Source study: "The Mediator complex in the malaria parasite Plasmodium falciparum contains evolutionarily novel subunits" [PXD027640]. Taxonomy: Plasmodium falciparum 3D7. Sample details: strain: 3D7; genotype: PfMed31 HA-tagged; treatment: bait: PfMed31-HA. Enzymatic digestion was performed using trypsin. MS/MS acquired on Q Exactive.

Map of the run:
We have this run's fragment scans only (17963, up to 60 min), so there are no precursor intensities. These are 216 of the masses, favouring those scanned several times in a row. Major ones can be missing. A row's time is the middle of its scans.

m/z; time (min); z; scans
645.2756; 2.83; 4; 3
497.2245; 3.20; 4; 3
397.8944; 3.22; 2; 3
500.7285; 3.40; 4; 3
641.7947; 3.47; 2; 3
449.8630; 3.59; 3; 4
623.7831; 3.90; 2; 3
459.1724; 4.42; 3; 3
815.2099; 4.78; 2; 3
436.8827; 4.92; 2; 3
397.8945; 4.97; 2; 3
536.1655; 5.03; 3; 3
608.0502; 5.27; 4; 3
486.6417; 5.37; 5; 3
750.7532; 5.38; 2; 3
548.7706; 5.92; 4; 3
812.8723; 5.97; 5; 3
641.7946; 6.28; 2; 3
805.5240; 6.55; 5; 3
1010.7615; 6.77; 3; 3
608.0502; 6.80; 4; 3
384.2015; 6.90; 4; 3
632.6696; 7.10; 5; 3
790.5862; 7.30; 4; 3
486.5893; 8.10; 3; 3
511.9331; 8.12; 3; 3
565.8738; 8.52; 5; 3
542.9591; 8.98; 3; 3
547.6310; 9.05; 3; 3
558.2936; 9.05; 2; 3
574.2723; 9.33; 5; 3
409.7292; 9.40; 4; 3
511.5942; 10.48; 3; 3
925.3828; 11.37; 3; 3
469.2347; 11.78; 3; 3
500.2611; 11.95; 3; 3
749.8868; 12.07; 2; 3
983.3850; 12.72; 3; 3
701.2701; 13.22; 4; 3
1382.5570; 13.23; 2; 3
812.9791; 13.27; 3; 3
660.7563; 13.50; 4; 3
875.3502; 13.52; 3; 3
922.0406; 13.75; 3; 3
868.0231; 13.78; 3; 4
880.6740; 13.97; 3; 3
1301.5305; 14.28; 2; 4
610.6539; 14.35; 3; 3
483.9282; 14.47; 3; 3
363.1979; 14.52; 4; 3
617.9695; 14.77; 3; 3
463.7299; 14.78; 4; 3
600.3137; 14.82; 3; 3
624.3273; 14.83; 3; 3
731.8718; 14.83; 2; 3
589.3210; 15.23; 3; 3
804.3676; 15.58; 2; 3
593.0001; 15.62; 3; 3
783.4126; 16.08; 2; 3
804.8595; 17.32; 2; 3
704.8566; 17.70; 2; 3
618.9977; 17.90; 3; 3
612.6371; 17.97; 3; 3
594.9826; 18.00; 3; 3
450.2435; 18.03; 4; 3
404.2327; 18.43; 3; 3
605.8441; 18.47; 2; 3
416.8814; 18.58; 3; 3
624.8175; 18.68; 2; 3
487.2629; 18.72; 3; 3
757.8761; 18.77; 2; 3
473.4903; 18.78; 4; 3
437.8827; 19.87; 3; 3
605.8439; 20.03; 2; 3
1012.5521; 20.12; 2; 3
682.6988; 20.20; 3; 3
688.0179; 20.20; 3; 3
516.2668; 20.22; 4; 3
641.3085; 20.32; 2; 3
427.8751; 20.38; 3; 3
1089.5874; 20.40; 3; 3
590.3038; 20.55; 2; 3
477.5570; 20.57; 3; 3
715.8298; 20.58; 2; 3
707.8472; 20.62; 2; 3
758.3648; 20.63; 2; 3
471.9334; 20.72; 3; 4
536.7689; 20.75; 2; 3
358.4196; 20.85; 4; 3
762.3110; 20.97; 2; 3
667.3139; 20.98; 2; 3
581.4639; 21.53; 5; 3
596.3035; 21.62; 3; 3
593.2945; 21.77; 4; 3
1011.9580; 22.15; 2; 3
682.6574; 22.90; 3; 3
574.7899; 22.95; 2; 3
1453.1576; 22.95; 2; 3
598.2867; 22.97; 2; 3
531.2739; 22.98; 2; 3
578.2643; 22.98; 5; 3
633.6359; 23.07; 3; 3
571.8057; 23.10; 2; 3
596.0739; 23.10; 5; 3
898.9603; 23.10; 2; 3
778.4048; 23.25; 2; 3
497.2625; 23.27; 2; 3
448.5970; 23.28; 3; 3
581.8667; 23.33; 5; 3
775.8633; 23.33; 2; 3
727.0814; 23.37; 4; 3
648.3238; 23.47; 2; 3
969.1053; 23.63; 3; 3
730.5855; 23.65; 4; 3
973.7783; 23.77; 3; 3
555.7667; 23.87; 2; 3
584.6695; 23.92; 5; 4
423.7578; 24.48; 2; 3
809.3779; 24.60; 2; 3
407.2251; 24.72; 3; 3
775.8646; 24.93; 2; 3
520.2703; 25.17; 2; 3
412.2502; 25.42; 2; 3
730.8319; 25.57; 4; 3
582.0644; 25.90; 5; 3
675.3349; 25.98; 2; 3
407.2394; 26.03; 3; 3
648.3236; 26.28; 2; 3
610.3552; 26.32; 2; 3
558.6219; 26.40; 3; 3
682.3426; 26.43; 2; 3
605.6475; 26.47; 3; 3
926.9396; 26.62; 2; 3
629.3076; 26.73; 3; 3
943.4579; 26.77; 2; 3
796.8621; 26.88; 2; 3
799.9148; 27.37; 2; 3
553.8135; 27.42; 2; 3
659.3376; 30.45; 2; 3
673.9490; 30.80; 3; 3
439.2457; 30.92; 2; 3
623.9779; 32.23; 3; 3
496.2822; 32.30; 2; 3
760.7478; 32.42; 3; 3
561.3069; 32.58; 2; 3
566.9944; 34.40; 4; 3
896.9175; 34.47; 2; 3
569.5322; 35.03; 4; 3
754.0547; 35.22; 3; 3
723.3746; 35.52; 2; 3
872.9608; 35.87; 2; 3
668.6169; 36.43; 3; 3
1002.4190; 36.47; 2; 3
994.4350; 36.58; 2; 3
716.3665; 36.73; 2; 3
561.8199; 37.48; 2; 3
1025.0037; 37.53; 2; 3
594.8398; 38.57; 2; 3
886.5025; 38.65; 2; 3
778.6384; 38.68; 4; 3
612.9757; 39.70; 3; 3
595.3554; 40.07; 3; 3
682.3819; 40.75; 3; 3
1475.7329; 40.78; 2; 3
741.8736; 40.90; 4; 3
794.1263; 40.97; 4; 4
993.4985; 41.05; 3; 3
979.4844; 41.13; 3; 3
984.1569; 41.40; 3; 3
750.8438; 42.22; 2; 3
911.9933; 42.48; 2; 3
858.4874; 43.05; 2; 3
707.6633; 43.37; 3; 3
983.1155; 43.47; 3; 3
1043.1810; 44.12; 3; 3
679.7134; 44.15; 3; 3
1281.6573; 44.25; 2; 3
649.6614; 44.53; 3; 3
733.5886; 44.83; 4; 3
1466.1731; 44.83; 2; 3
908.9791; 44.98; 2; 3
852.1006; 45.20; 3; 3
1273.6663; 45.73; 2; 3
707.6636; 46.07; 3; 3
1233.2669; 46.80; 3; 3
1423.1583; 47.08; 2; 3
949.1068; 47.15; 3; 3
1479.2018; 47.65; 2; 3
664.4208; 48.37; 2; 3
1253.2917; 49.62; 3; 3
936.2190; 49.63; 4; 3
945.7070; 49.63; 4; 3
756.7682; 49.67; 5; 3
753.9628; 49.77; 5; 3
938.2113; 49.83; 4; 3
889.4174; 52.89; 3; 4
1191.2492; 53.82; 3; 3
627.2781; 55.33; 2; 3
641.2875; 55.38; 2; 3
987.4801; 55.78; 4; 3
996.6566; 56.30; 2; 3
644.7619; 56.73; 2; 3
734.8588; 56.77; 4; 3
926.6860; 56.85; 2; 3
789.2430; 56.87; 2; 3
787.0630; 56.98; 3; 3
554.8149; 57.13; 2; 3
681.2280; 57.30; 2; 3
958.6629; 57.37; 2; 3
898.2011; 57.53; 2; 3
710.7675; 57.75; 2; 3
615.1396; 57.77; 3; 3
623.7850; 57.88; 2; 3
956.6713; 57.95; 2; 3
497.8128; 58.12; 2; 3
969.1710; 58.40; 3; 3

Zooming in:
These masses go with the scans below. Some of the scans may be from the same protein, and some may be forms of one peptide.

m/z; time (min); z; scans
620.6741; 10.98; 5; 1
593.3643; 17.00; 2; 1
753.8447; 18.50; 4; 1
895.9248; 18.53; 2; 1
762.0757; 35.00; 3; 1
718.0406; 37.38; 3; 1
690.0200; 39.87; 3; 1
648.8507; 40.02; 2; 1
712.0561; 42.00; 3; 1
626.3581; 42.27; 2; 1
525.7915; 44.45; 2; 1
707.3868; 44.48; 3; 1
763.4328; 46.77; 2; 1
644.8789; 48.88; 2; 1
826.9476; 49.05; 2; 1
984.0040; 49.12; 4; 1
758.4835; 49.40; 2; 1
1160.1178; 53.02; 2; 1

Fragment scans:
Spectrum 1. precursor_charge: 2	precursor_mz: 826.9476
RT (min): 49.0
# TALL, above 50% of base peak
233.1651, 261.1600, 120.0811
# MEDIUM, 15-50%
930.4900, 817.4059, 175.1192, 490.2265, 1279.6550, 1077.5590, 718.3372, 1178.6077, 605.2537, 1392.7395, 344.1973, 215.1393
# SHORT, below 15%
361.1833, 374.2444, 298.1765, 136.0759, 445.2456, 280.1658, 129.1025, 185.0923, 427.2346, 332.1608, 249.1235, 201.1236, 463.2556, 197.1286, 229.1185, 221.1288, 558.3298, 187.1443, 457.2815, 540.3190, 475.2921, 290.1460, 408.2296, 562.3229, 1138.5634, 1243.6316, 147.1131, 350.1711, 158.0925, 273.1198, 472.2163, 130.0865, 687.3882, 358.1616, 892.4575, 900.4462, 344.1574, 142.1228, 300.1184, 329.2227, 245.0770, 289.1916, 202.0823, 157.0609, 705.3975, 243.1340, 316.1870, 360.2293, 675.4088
Best match: LFLTTFLVLDEADR [0.99]
From: RNA helicase (PF3D7_0810600, Q8IAU1)
Assignments: y1 +R at 175.1192, y2 +D at 290.1460, y3 +A at 361.1833, y4 +E at 490.2265, y5 +D at 605.2537, y6 +L at 718.3372, y7 +V at 817.4059, y8 +L at 930.4900, y9 +F at 1077.5590, y10 +T at 1178.6077, y11 +T at 1279.6550, y12 +L at 1392.7395, b2 +LF at 261.1600, b3 +L at 374.2444, b4 +T at 475.2921, y1-NH3 at 158.0925, y2-NH3 at 273.1198, y3-NH3 at 344.1574, y4-H2O at 472.2163, b4-H2O at 457.2815, b5-H2O at 558.3298, b6-H2O at 705.3975, a2 at 233.1651, int. LT-CO at 187.1443, int. LT-H2O at 197.1286, int. LD-CO at 201.1236, int. LT at 215.1393, int. TF-CO at 221.1288, int. LD at 229.1185, int. DE at 245.0770, int. TF at 249.1235, int. LTT-H2O at 298.1765, int. LTT at 316.1870, int. TTF-H2O at 332.1608, int. TTF at 350.1711, int. LDE at 358.1616, int. FLV at 360.2293, int. FLTT at 463.2556, immonium F at 120.0811

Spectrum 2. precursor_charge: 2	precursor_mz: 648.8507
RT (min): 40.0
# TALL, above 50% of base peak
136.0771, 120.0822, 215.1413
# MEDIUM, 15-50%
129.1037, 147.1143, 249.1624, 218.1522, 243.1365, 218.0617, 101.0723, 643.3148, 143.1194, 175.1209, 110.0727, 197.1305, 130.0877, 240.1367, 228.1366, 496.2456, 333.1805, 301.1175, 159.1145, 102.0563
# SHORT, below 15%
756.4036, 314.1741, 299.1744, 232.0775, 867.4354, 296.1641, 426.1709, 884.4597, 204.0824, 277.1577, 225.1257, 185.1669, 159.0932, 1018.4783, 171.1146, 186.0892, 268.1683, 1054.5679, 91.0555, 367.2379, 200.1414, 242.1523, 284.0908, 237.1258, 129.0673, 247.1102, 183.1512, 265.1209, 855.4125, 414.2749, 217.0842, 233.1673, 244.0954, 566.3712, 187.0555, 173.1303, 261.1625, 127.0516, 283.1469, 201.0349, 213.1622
Best match: ELAVQIFYDAK [0.90]
From: RNA helicase (PF3D7_0810600, Q8IAU1)
Assignments: y1 +K at 147.1143, y2 +A at 218.1522, y3 +D at 333.1805, y4 +Y at 496.2456, y5 +F at 643.3148, y6 +I at 756.4036, y7 +Q at 884.4597, y9 +AV at 1054.5679, b2 +EL at 243.1365, b3 +A at 314.1741, y1-H2O at 129.1037, y1-NH3 at 130.0877, y2-H2O at 200.1414, y7-NH3 at 867.4354, b2-H2O at 225.1257, b3-H2O at 296.1641, a1 at 102.0563, a2 at 215.1413, int. AV-CO at 143.1194, int. AV at 171.1146, int. VQ at 228.1366, int. IF-CO at 233.1673, int. QI at 242.1523, int. IF at 261.1625, int. AVQ at 299.1744, int. FYD at 426.1709, immonium Q at 101.0723, immonium F at 120.0822, immonium Y at 136.0771

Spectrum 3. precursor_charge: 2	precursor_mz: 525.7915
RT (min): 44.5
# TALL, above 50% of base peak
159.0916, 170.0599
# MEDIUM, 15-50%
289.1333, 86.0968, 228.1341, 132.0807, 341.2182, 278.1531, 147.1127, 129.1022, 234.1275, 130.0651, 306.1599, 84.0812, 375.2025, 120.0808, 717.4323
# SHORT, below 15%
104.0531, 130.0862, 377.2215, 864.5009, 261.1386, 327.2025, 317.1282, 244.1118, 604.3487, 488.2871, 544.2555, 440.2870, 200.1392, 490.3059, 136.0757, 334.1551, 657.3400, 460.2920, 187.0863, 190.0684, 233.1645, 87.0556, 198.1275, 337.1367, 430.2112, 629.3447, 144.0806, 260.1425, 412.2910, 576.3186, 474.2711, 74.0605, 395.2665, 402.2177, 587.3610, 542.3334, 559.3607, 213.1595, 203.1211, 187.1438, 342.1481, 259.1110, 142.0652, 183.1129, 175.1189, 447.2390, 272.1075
Best match: WFLNLVMK [0.99]
From: RNA helicase (PF3D7_0810600, Q8IAU1)
Assignments: y1 +K at 147.1127, y2 +M at 278.1531, y3 +V at 377.2215, y4 +L at 490.3059, y5 +N at 604.3487, y6 +L at 717.4323, y7 +F at 864.5009, b2 +WF at 334.1551, b3 +L at 447.2390, y1-H2O at 129.1022, y1-NH3 at 130.0862, y2-H2O at 260.1425, b4-NH3 at 544.2555, b5-NH3 at 657.3400, a2 at 306.1599, int. LN-CO at 200.1392, int. LV at 213.1595, int. LN at 228.1341, int. NLV at 327.2025, int. LNL at 341.2182, int. FLN at 375.2025, int. LNLV at 440.2870, int. FLNL at 488.2871, immonium K-NH3 at 84.0812, immonium L/I at 86.0968, immonium N at 87.0556, immonium M at 104.0531, immonium F at 120.0808, immonium W at 159.0916

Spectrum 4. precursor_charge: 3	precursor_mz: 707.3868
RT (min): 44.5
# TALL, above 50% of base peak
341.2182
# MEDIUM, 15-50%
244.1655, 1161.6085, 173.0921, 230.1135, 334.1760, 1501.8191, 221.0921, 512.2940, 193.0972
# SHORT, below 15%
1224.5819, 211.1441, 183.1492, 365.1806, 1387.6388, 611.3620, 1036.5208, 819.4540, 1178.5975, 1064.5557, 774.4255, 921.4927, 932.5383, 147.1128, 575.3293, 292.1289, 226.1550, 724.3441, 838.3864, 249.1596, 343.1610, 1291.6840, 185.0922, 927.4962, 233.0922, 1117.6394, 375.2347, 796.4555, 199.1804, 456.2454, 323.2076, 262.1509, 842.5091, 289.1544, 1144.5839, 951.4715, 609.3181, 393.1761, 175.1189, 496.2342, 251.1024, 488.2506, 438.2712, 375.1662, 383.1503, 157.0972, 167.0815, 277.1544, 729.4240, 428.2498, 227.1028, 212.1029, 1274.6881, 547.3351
Best match: TAGYLLPIINHMLINDPPK [0.99]
From: RNA helicase (PF3D7_0810600, Q8IAU1)
Assignments: y1 +K at 147.1128, y2 +P at 244.1655, y3 +P at 341.2182, y4 +D at 456.2454, y7 +LIN at 796.4555, y8 +M at 927.4962, y9 +H at 1064.5557, y10 +N at 1178.5975, y11 +I at 1291.6840, y13 +PI at 1501.8191, b2 +TA at 173.0921, b3 +G at 230.1135, b4 +Y at 393.1761, y2-H2O at 226.1550, y3-H2O at 323.2076, b3-H2O at 212.1029, b4-H2O at 375.1662, b5-H2O at 488.2506, a4 at 365.1806, int. LP-CO at 183.1492, int. GY-CO at 193.0972, int. LP at 211.1441, int. GY at 221.0921, int. YL-CO at 249.1596, int. YL at 277.1544, int. AGY at 292.1289, int. GYL at 334.1760, int. IND at 343.1610, int. NHM at 383.1503, int. PIIN at 438.2712, int. INHM at 496.2342, int. PIINH at 575.3293
Probably mixed in: YDPSTGIYGMDFYVHLSR (3+), giving y1 at 175.1189, y2 at 262.1509, y3 at 375.2347, y4 at 512.2940, y5 at 611.3620, y6 at 774.4255, y7 at 921.4927, y8 at 1036.5208, y10 at 1224.5819, y11 at 1387.6388

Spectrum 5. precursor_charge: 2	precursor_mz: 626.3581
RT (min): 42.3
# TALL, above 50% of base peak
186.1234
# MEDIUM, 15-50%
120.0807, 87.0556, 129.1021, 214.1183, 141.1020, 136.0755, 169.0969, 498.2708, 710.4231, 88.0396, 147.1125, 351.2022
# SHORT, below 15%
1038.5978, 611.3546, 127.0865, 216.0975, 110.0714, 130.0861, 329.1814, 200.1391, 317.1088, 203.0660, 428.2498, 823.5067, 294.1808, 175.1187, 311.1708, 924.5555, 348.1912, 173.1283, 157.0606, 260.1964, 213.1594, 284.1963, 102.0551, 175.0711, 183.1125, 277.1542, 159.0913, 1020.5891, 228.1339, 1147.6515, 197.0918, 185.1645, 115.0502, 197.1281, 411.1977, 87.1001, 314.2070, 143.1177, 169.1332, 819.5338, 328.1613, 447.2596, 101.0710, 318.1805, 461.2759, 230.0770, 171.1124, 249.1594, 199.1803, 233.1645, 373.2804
Best match: unidentified

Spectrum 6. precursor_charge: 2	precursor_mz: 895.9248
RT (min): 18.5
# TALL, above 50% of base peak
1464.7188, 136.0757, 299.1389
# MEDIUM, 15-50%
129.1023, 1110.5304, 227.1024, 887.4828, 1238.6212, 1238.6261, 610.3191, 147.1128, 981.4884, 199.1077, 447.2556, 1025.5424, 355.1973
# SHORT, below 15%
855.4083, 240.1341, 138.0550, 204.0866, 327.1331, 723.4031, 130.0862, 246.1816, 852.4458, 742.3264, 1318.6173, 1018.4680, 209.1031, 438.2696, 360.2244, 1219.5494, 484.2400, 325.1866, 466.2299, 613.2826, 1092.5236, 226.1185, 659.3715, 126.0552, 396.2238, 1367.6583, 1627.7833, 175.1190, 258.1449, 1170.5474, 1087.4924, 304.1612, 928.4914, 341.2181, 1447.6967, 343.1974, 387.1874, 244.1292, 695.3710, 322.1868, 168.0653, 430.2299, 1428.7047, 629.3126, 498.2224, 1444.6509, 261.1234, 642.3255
Best match: YYPEKEEEIYSNVK [0.99]
From: RNA helicase (PF3D7_0810600, Q8IAU1)
Assignments: y1 +K at 147.1128, y2 +V at 246.1816, y3 +N at 360.2244, y4 +S at 447.2556, y5 +Y at 610.3191, y6 +I at 723.4031, y7 +E at 852.4458, y8 +E at 981.4884, y9 +E at 1110.5304, y10 +K at 1238.6261, y11 +E at 1367.6583, y12 +P at 1464.7188, y13 +Y at 1627.7833, b2 +YY at 327.1331, y1-H2O at 129.1023, y1-NH3 at 130.0862, y3-NH3 at 343.1974, y4-NH3 at 430.2299, y9-H2O at 1092.5236, y12-NH3 at 1447.6967, a2 at 299.1389, int. PE-CO at 199.1077, int. PE at 227.1024, int. EK-H2O at 240.1341, int. EK at 258.1449, int. YP at 261.1234, int. PEK at 355.1973, int. EKE at 387.1874, int. PEKE at 484.2400, int. PEKEE at 613.2826, int. PEKEEE at 742.3264, immonium Y at 136.0757

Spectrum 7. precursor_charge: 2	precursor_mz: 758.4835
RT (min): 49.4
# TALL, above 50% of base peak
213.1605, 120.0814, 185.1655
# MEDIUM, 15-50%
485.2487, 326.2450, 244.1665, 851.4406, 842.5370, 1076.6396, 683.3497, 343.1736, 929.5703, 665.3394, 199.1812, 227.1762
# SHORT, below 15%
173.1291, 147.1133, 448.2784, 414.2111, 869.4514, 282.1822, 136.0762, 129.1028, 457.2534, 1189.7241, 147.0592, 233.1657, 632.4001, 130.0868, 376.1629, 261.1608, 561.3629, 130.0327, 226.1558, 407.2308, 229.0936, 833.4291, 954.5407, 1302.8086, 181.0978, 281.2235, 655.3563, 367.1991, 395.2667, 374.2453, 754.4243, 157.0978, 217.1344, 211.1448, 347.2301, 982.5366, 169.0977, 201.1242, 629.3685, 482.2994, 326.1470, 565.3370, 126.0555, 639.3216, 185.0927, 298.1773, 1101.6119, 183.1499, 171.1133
Best match: IVLLFSPLALTSIK selected as M+1 [0.99]
From: Small subunit rRNA processing factor, putative (PF3D7_1225500, Q8I5G2)
Assignments: y1 +K at 147.1133, y3 +SI at 347.2301, y4 +T at 448.2784, y5 +L at 561.3629, y6 +A at 632.4001, y8 +PL at 842.5370, y9 +S at 929.5703, y10 +F at 1076.6396, y11 +L at 1189.7241, y12 +L at 1302.8086, b2 +IV at 213.1605, b3 +L at 326.2450, y1-H2O at 129.1028, y1-NH3 at 130.0868, a2 at 185.1655, int. SP-CO at 157.0978, int. SI-CO at 173.1291, int. PL-CO at 183.1499, int. SP at 185.0927, int. LL-CO at 199.1812, int. SI at 201.1242, int. PL at 211.1448, int. LL at 227.1762, int. LF-CO at 233.1657, int. LF at 261.1608, int. PLA at 282.1822, int. SPL at 298.1773, int. LLF at 374.2453, int. PLAL at 395.2667, immonium F at 120.0814

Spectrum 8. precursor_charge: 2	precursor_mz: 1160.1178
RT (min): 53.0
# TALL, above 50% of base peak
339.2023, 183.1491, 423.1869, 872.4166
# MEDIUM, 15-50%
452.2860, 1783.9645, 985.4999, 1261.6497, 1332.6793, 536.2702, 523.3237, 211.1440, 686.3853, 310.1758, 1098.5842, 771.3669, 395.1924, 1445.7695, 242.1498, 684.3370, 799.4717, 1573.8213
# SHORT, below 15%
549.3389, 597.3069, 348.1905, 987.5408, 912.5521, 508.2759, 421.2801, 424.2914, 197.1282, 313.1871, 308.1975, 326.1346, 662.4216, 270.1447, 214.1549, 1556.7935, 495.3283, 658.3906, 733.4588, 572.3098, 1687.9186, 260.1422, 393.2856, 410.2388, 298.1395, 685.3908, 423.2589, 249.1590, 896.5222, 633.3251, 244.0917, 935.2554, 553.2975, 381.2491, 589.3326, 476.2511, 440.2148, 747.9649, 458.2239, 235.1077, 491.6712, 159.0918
Best match: no reliable match

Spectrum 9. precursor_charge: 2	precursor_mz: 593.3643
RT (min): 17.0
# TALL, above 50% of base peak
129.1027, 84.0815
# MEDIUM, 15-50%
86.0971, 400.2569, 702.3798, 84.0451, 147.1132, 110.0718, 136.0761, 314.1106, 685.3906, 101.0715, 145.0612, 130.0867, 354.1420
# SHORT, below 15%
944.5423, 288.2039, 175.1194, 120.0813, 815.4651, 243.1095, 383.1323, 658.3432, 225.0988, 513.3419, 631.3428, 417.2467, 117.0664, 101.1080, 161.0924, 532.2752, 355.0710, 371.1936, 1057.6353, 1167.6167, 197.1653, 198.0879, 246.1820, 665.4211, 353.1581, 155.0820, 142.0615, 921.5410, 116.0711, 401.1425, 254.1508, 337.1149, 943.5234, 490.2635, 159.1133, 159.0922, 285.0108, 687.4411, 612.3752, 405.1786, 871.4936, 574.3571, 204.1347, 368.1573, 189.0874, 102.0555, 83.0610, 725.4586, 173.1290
Best match: KLEQIIQSVK [0.99]
From: Small subunit rRNA processing factor, putative (PF3D7_1225500, Q8I5G2)
Assignments: y1 +K at 147.1132, y2 +V at 246.1820, y5 +IQS at 574.3571, y6 +I at 687.4411, y8 +EQ at 944.5423, y9 +L at 1057.6353, b5 at 612.3752, b6 +I at 725.4586, y1-H2O at 129.1027, y1-NH3 at 130.0867, a1 at 101.1080, immonium E-H2O at 84.0451, immonium K-NH3 at 84.0815, immonium L/I at 86.0971, immonium Q at 101.0715, immonium E at 102.0555

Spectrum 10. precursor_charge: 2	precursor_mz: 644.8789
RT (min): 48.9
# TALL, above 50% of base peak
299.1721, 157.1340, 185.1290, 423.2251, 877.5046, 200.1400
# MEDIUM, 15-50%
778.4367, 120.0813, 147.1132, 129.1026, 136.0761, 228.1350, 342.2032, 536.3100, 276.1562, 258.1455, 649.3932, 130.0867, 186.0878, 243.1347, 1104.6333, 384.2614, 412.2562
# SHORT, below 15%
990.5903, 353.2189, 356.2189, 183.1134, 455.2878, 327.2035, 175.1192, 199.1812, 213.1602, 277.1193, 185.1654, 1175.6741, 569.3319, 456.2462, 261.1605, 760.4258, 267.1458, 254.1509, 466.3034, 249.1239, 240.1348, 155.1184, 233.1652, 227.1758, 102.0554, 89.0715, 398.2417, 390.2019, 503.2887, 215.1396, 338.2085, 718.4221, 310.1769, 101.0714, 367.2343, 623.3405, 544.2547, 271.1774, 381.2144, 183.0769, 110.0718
Best match: LANLVELLFEK [0.99]
From: Uncharacterized protein (PF3D7_1363100, A0A5K1K9B5)
Assignments: y1 +K at 147.1132, y2 +E at 276.1562, y3 +F at 423.2251, y4 +L at 536.3100, y5 +L at 649.3932, y6 +E at 778.4367, y7 +V at 877.5046, y8 +L at 990.5903, y9 +N at 1104.6333, y10 +A at 1175.6741, b2 +LA at 185.1290, b3 +N at 299.1721, b4 +L at 412.2562, y1-H2O at 129.1026, y1-NH3 at 130.0867, y2-H2O at 258.1455, y6-H2O at 760.4258, b6-NH3 at 623.3405, a2 at 157.1340, a3 at 271.1774, a4 at 384.2614, int. LV-CO at 185.1654, int. AN at 186.0878, int. LL-CO at 199.1812, int. NL-CO at 200.1400, int. LV at 213.1602, int. EL-CO at 215.1396, int. LL at 227.1758, int. NL at 228.1350, int. LF-CO at 233.1652, int. EL at 243.1347, int. FE-CO at 249.1239, int. LF at 261.1605, int. FE at 277.1193, int. NLV at 327.2035, int. ELL-H2O at 338.2085, int. LVE at 342.2032, int. ELL at 356.2189, int. LFE at 390.2019, int. ANLV at 398.2417, int. LVEL at 455.2878, int. NLVE at 456.2462, int. ELLF at 503.2887, immonium E at 102.0554, immonium F at 120.0813

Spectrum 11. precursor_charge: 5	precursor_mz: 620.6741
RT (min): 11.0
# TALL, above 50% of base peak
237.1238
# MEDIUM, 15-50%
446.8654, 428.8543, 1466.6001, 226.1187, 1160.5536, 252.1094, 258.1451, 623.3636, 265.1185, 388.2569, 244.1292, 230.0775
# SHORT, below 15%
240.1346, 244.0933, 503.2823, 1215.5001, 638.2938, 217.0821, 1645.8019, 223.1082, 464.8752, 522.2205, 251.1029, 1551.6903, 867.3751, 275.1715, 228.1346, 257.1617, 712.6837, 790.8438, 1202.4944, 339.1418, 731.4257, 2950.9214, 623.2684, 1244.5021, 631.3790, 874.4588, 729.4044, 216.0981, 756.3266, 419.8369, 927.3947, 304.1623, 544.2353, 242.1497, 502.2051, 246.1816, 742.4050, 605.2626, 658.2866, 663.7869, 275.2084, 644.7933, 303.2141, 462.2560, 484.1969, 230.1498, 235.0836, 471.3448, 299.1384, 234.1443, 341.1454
Best match: TYDKDYYEHHNINEN[Deamidated]GNDNEKDIQK selected as M+2 [0.85]
From: Uncharacterized protein (PF3D7_1363100, A0A5K1K9B5)
Assignments: y2 +QK at 275.1715, y3 +I at 388.2569, y4 +D at 503.2823, y5 +K at 631.3790, y7 +NE at 874.4588, y10 +GND at 1160.5536, y11²⁺ +N[Deamidated] at 638.2938, b2 +TY at 265.1185, b5 +DKD at 623.2684, b9 at 1215.5001, b11 +HN at 1466.6001, y2-H2O at 257.1617, y2-NH3 at 258.1451, y6-H2O at 742.4050, b5-H2O at 605.2626, a2 at 237.1238, int. YDKD at 522.2205

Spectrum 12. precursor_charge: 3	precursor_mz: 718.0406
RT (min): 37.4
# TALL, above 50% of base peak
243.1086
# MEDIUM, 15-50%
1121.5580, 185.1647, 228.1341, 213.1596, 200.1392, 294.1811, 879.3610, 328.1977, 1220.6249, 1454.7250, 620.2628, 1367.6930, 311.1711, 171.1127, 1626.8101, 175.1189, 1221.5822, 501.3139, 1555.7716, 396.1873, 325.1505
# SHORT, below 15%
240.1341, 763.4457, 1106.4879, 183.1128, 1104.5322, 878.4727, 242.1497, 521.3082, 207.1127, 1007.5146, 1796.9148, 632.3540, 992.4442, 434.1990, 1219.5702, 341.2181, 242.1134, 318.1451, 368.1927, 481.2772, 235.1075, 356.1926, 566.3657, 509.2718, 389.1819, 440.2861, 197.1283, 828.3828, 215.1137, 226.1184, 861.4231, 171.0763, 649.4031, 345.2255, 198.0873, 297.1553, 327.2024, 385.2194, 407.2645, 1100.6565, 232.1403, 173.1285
Best match: AGNIGIATSFVNEDNKNIFK [0.99]
From: RNA helicase (PF3D7_0810600, Q8IAU1)
Assignments: y2 +FK at 294.1811, y3 +I at 407.2645, y4 +N at 521.3082, y5 +K at 649.4031, y6 +N at 763.4457, y7 +D at 878.4727, y8 +E at 1007.5146, y9 +N at 1121.5580, y10 +V at 1220.6249, y11 +F at 1367.6930, y12 +S at 1454.7250, y13 +T at 1555.7716, y14 +A at 1626.8101, y16 +GI at 1796.9148, b3 +AGN at 243.1086, b4 +I at 356.1926, y9-NH3 at 1104.5322, b5-NH3 at 396.1873, b6-NH3 at 509.2718, a3 at 215.1137, a4 at 328.1977, int. IG at 171.1127, int. NI-CO at 200.1392, int. SF-CO at 207.1127, int. NI at 228.1341, int. SF at 235.1075, int. GIA at 242.1497

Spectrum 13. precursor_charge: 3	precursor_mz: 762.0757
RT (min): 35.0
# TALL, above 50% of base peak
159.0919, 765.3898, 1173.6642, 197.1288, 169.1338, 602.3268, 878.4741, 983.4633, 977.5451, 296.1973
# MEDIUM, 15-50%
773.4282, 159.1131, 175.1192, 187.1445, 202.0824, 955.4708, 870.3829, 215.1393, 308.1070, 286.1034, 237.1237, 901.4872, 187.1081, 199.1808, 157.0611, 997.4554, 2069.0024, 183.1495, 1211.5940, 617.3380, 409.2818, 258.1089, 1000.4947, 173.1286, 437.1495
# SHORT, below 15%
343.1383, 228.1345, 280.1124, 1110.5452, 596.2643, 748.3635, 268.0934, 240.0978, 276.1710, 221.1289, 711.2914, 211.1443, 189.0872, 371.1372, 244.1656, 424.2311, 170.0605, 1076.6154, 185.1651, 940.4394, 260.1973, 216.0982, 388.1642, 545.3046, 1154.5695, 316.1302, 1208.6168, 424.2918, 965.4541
Best match: KFC[Carbamidomethyl]FETGIKPVVLYGGNNIK [0.99]
From: RNA helicase (PF3D7_0810600, Q8IAU1)
Assignments: y2 +IK at 260.1973, y5 +GNN at 545.3046, y6 +G at 602.3268, y7 +Y at 765.3898, y8 +L at 878.4741, y9 +V at 977.5451, y10 +V at 1076.6154, y11 +P at 1173.6642, b2 +KF at 276.1710, b7 at 870.3829, b8 +I at 983.4633, b10 +KP at 1208.6168, y7-NH3 at 748.3635, b8-H2O at 965.4541, a8 at 955.4708, int. PVV at 296.1973, int. GGNN at 343.1383, int. PVVL at 409.2818, int. KPVV at 424.2918, int. C[Carbamidomethyl]FE at 437.1495

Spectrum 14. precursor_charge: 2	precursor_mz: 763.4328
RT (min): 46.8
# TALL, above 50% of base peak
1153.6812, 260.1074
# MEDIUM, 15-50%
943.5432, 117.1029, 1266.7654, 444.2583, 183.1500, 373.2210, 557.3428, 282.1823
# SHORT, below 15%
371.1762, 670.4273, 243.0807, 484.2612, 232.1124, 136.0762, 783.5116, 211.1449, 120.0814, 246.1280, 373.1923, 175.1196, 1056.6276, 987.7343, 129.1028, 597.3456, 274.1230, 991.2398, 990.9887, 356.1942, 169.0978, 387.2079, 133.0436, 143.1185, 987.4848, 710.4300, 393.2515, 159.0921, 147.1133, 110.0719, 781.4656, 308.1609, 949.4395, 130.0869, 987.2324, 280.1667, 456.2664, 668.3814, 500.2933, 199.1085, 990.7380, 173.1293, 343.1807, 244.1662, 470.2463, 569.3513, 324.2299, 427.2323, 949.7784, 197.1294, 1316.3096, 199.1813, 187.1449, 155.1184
Best match: VC[Carbamidomethyl]LPIC[Carbamidomethyl]LILAPTR [0.99]
From: RNA helicase (PF3D7_0810600, Q8IAU1)
Assignments: y1 +R at 175.1196, y3 +PT at 373.2210, y4 +A at 444.2583, y5 +L at 557.3428, y6 +I at 670.4273, y7 +L at 783.5116, y8 +C[Carbamidomethyl] at 943.5432, y9 +I at 1056.6276, y10 +P at 1153.6812, y11 +L at 1266.7654, b2 +VC[Carbamidomethyl] at 260.1074, b3 +L at 373.1923, b4 +P at 470.2463, y3-NH3 at 356.1942, y4-NH3 at 427.2323, a2 at 232.1124, int. AP at 169.0978, int. LP-CO at 183.1500, int. PT at 199.1085, int. LP at 211.1449, int. C[Carbamidomethyl]L-CO at 246.1280, int. C[Carbamidomethyl]L at 274.1230, int. LAP at 282.1823, int. LPI at 324.2299, int. C[Carbamidomethyl]LP at 371.1762, int. IC[Carbamidomethyl]L at 387.2079, int. C[Carbamidomethyl]LPI at 484.2612, int. IC[Carbamidomethyl]LI at 500.2933, int. PIC[Carbamidomethyl]LI at 597.3456, int. PIC[Carbamidomethyl]LIL at 710.4300, immonium C(cam) at 133.0436

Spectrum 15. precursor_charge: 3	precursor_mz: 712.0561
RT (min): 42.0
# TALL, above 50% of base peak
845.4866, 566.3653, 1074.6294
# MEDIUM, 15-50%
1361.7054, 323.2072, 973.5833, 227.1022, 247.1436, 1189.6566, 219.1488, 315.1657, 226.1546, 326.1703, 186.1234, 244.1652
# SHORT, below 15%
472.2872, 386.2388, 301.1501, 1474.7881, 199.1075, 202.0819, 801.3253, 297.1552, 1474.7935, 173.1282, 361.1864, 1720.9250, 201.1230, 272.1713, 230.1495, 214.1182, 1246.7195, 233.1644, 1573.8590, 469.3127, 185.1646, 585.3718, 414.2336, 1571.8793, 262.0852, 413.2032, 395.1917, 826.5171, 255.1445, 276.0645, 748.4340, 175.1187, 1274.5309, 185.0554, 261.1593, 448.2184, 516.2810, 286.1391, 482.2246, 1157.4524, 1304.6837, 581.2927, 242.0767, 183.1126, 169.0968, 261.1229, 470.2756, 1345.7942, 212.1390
Best match: no confident match

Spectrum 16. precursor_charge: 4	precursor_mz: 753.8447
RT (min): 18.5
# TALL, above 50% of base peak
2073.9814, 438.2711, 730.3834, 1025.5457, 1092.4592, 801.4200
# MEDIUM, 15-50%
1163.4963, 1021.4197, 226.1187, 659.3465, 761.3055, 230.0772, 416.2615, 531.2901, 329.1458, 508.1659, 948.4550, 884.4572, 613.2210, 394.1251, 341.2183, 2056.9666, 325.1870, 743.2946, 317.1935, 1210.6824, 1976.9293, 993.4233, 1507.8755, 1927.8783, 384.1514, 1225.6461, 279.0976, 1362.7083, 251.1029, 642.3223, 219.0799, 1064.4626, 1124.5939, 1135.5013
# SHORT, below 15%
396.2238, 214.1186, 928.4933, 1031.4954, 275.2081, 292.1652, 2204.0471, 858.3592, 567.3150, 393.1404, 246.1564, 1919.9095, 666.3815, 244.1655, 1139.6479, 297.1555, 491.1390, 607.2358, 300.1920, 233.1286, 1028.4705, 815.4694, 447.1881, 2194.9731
Best match: SIVNDYDMPGNDNDVHTSENKVEYKK selected as M+1 [0.40] / SIVN[Deamidated]DYDMPGNDNDVHTSENKVEYKK [0.30] / SIVNDYDMPGN[Deamidated]DNDVHTSENKVEYKK [0.10] / SIVNDYDMPGNDN[Deamidated]DVHTSENKVEYKK [0.10]
A deamidated peptide is hard to tell from a heavier isotope of the unmodified one.
From: RNA helicase (PF3D7_0810600, Q8IAU1)
Assignments under the best match: y2 +KK at 275.2081, y3 +Y at 438.2711, y4 +E at 567.3150, y5 +V at 666.3815, y9 at 1124.5939, y10 +T at 1225.6461, y11 +H at 1362.7083, y16 at 1919.9095, y17 +G at 1976.9293, y18 +P at 2073.9814, b3 +SIV at 300.1920, b10 at 1092.4592, y18-NH3 at 2056.9666, b4-H2O at 396.2238, int. VND at 329.1458, int. PGND at 384.1514, int. NDY at 393.1404, int. DYD at 394.1251, int. NDYD at 508.1659, int. PGNDND at 613.2210

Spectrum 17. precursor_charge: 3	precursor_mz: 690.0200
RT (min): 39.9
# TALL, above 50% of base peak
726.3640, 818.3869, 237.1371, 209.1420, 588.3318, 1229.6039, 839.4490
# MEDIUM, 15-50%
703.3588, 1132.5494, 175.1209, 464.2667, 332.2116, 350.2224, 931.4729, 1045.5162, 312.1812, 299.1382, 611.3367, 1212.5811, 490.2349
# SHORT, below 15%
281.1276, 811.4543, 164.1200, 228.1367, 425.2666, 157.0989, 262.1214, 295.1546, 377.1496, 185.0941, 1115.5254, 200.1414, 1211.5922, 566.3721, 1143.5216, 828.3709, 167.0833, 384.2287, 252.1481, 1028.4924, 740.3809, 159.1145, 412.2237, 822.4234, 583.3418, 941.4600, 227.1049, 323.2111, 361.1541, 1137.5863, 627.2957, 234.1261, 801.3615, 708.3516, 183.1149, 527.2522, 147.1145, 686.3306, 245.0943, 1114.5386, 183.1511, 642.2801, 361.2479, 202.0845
Best match: HVINFDLPSNIDDYIHR [0.90]
From: RNA helicase (PF3D7_0810600, Q8IAU1)
Assignments: y1 +R at 175.1209, y2 +H at 312.1812, y3 +I at 425.2666, y4 +Y at 588.3318, y5 +D at 703.3588, y6 +D at 818.3869, y7 +I at 931.4729, y8 +N at 1045.5162, y9 +S at 1132.5494, y10 +P at 1229.6039, b2 +HV at 237.1371, b3 +I at 350.2224, b4 +N at 464.2667, b5 +F at 611.3367, b6 +D at 726.3640, b7 +L at 839.4490, b10 +PSN at 1137.5863, y2-NH3 at 295.1546, y5-NH3 at 686.3306, y6-NH3 at 801.3615, y8-NH3 at 1028.4924, y9-H2O at 1114.5386, y9-NH3 at 1115.5254, y10-H2O at 1211.5922, y10-NH3 at 1212.5811, b3-H2O at 332.2116, b6-H2O at 708.3516, b7-NH3 at 822.4234, a2 at 209.1420, a5 at 583.3418, a7 at 811.4543, int. PS-CO at 157.0989, int. PS-H2O at 167.0833, int. PS at 185.0941, int. IN-CO at 200.1414, int. SN at 202.0845, int. IN at 228.1367, int. NF-CO at 234.1261, int. NF at 262.1214, int. PSN-H2O at 281.1276, int. PSN at 299.1382, int. NFD at 377.1496, int. LPSN at 412.2237, int. INFD at 490.2349, int. PSNID at 527.2522, int. PSNIDD at 642.2801

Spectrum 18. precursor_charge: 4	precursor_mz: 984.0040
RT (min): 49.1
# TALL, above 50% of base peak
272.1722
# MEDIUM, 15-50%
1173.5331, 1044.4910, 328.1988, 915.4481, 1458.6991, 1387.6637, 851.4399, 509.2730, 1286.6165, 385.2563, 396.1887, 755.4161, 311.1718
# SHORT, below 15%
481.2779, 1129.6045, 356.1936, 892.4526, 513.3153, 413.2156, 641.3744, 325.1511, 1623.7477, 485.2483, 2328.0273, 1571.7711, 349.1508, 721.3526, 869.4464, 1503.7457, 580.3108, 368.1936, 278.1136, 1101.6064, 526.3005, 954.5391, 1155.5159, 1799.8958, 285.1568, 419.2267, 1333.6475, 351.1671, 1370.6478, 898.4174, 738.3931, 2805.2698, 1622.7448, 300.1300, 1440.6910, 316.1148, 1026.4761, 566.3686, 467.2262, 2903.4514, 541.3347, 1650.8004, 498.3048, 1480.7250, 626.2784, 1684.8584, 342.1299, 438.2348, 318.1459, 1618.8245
Best match: AGNIGIATSFVNEDNKNIFKDLLATLEEC[Carbamidomethyl]NQQIPR [0.99]
From: RNA helicase (PF3D7_0810600, Q8IAU1)
Assignments: y2 +PR at 272.1722, y3 +I at 385.2563, y4 +Q at 513.3153, y5 +Q at 641.3744, y6 +N at 755.4161, y7 +C[Carbamidomethyl] at 915.4481, y8 +E at 1044.4910, y9 +E at 1173.5331, y10 +L at 1286.6165, y11 +T at 1387.6637, y12 +A at 1458.6991, y14 +LL at 1684.8584, y15 +D at 1799.8958, b4 at 356.1936, b5 +G at 413.2156, b6 +I at 526.3005, y6-NH3 at 738.3931, y7-NH3 at 898.4174, y8-H2O at 1026.4761, y9-H2O at 1155.5159, y11-NH3 at 1370.6478, y12-H2O at 1440.6910, b5-NH3 at 396.1887, b6-NH3 at 509.2730, b7-NH3 at 580.3108, a4 at 328.1988, a6 at 498.3048, int. GNI at 285.1568

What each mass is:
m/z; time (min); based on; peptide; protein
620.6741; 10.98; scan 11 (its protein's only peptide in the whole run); TYDKDYYEHHNINEN[Deamidated]GNDNEKDIQK selected as M+2; Uncharacterized protein (A0A5K1K9B5) (rests on one peptide)
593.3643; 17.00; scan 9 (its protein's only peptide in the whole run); KLEQIIQSVK; Small subunit rRNA processing factor, putative (Q8I5G2) (rests on one peptide)
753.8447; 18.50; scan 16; SIVNDYDMPGNDNDVHTSENKVEYKK selected as M+1 (uncertain); RNA helicase (Q8IAU1)
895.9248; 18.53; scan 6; YYPEKEEEIYSNVK; RNA helicase (Q8IAU1)
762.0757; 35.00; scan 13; KFC[Carbamidomethyl]FETGIKPVVLYGGNNIK; RNA helicase (Q8IAU1)
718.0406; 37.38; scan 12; AGNIGIATSFVNEDNKNIFK; RNA helicase (Q8IAU1)
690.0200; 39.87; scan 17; HVINFDLPSNIDDYIHR; RNA helicase (Q8IAU1)
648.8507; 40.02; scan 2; ELAVQIFYDAK; RNA helicase (Q8IAU1)
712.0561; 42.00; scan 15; not assigned; -
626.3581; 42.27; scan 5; not assigned; -
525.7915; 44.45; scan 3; WFLNLVMK; RNA helicase (Q8IAU1)
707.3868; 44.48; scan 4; TAGYLLPIINHMLINDPPK; RNA helicase (Q8IAU1)
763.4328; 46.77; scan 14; VC[Carbamidomethyl]LPIC[Carbamidomethyl]LILAPTR; RNA helicase (Q8IAU1)
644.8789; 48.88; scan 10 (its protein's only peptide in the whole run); LANLVELLFEK; Uncharacterized protein (A0A5K1K9B5) (rests on one peptide)
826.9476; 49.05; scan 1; LFLTTFLVLDEADR; RNA helicase (Q8IAU1)
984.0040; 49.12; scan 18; AGNIGIATSFVNEDNKNIFKDLLATLEEC[Carbamidomethyl]NQQIPR; RNA helicase (Q8IAU1)
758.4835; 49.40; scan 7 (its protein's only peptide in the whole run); IVLLFSPLALTSIK selected as M+1; Small subunit rRNA processing factor, putative (Q8I5G2) (rests on one peptide)
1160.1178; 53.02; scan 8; not assigned; -

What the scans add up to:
- Scans 1, 2, 3, 4, 6, 12, 13, 14, 16, 17 and 18: 11 peptides of RNA helicase (PF3D7_0810600, Q8IAU1). These scans cover residues 318-331, 413-431, 449-492, 523-536, 548-573, 716-732 and 739-781 of its 941 residues.
- Scans 7 and 9: 2 peptides of Small subunit rRNA processing factor, putative (PF3D7_1225500, Q8I5G2). These scans cover residues 208-221 and 260-269 of its 443 residues.
- Scans 10 and 11: 2 peptides of Uncharacterized protein (PF3D7_1363100, A0A5K1K9B5). These scans cover residues 362-386 and 484-494 of its 1024 residues.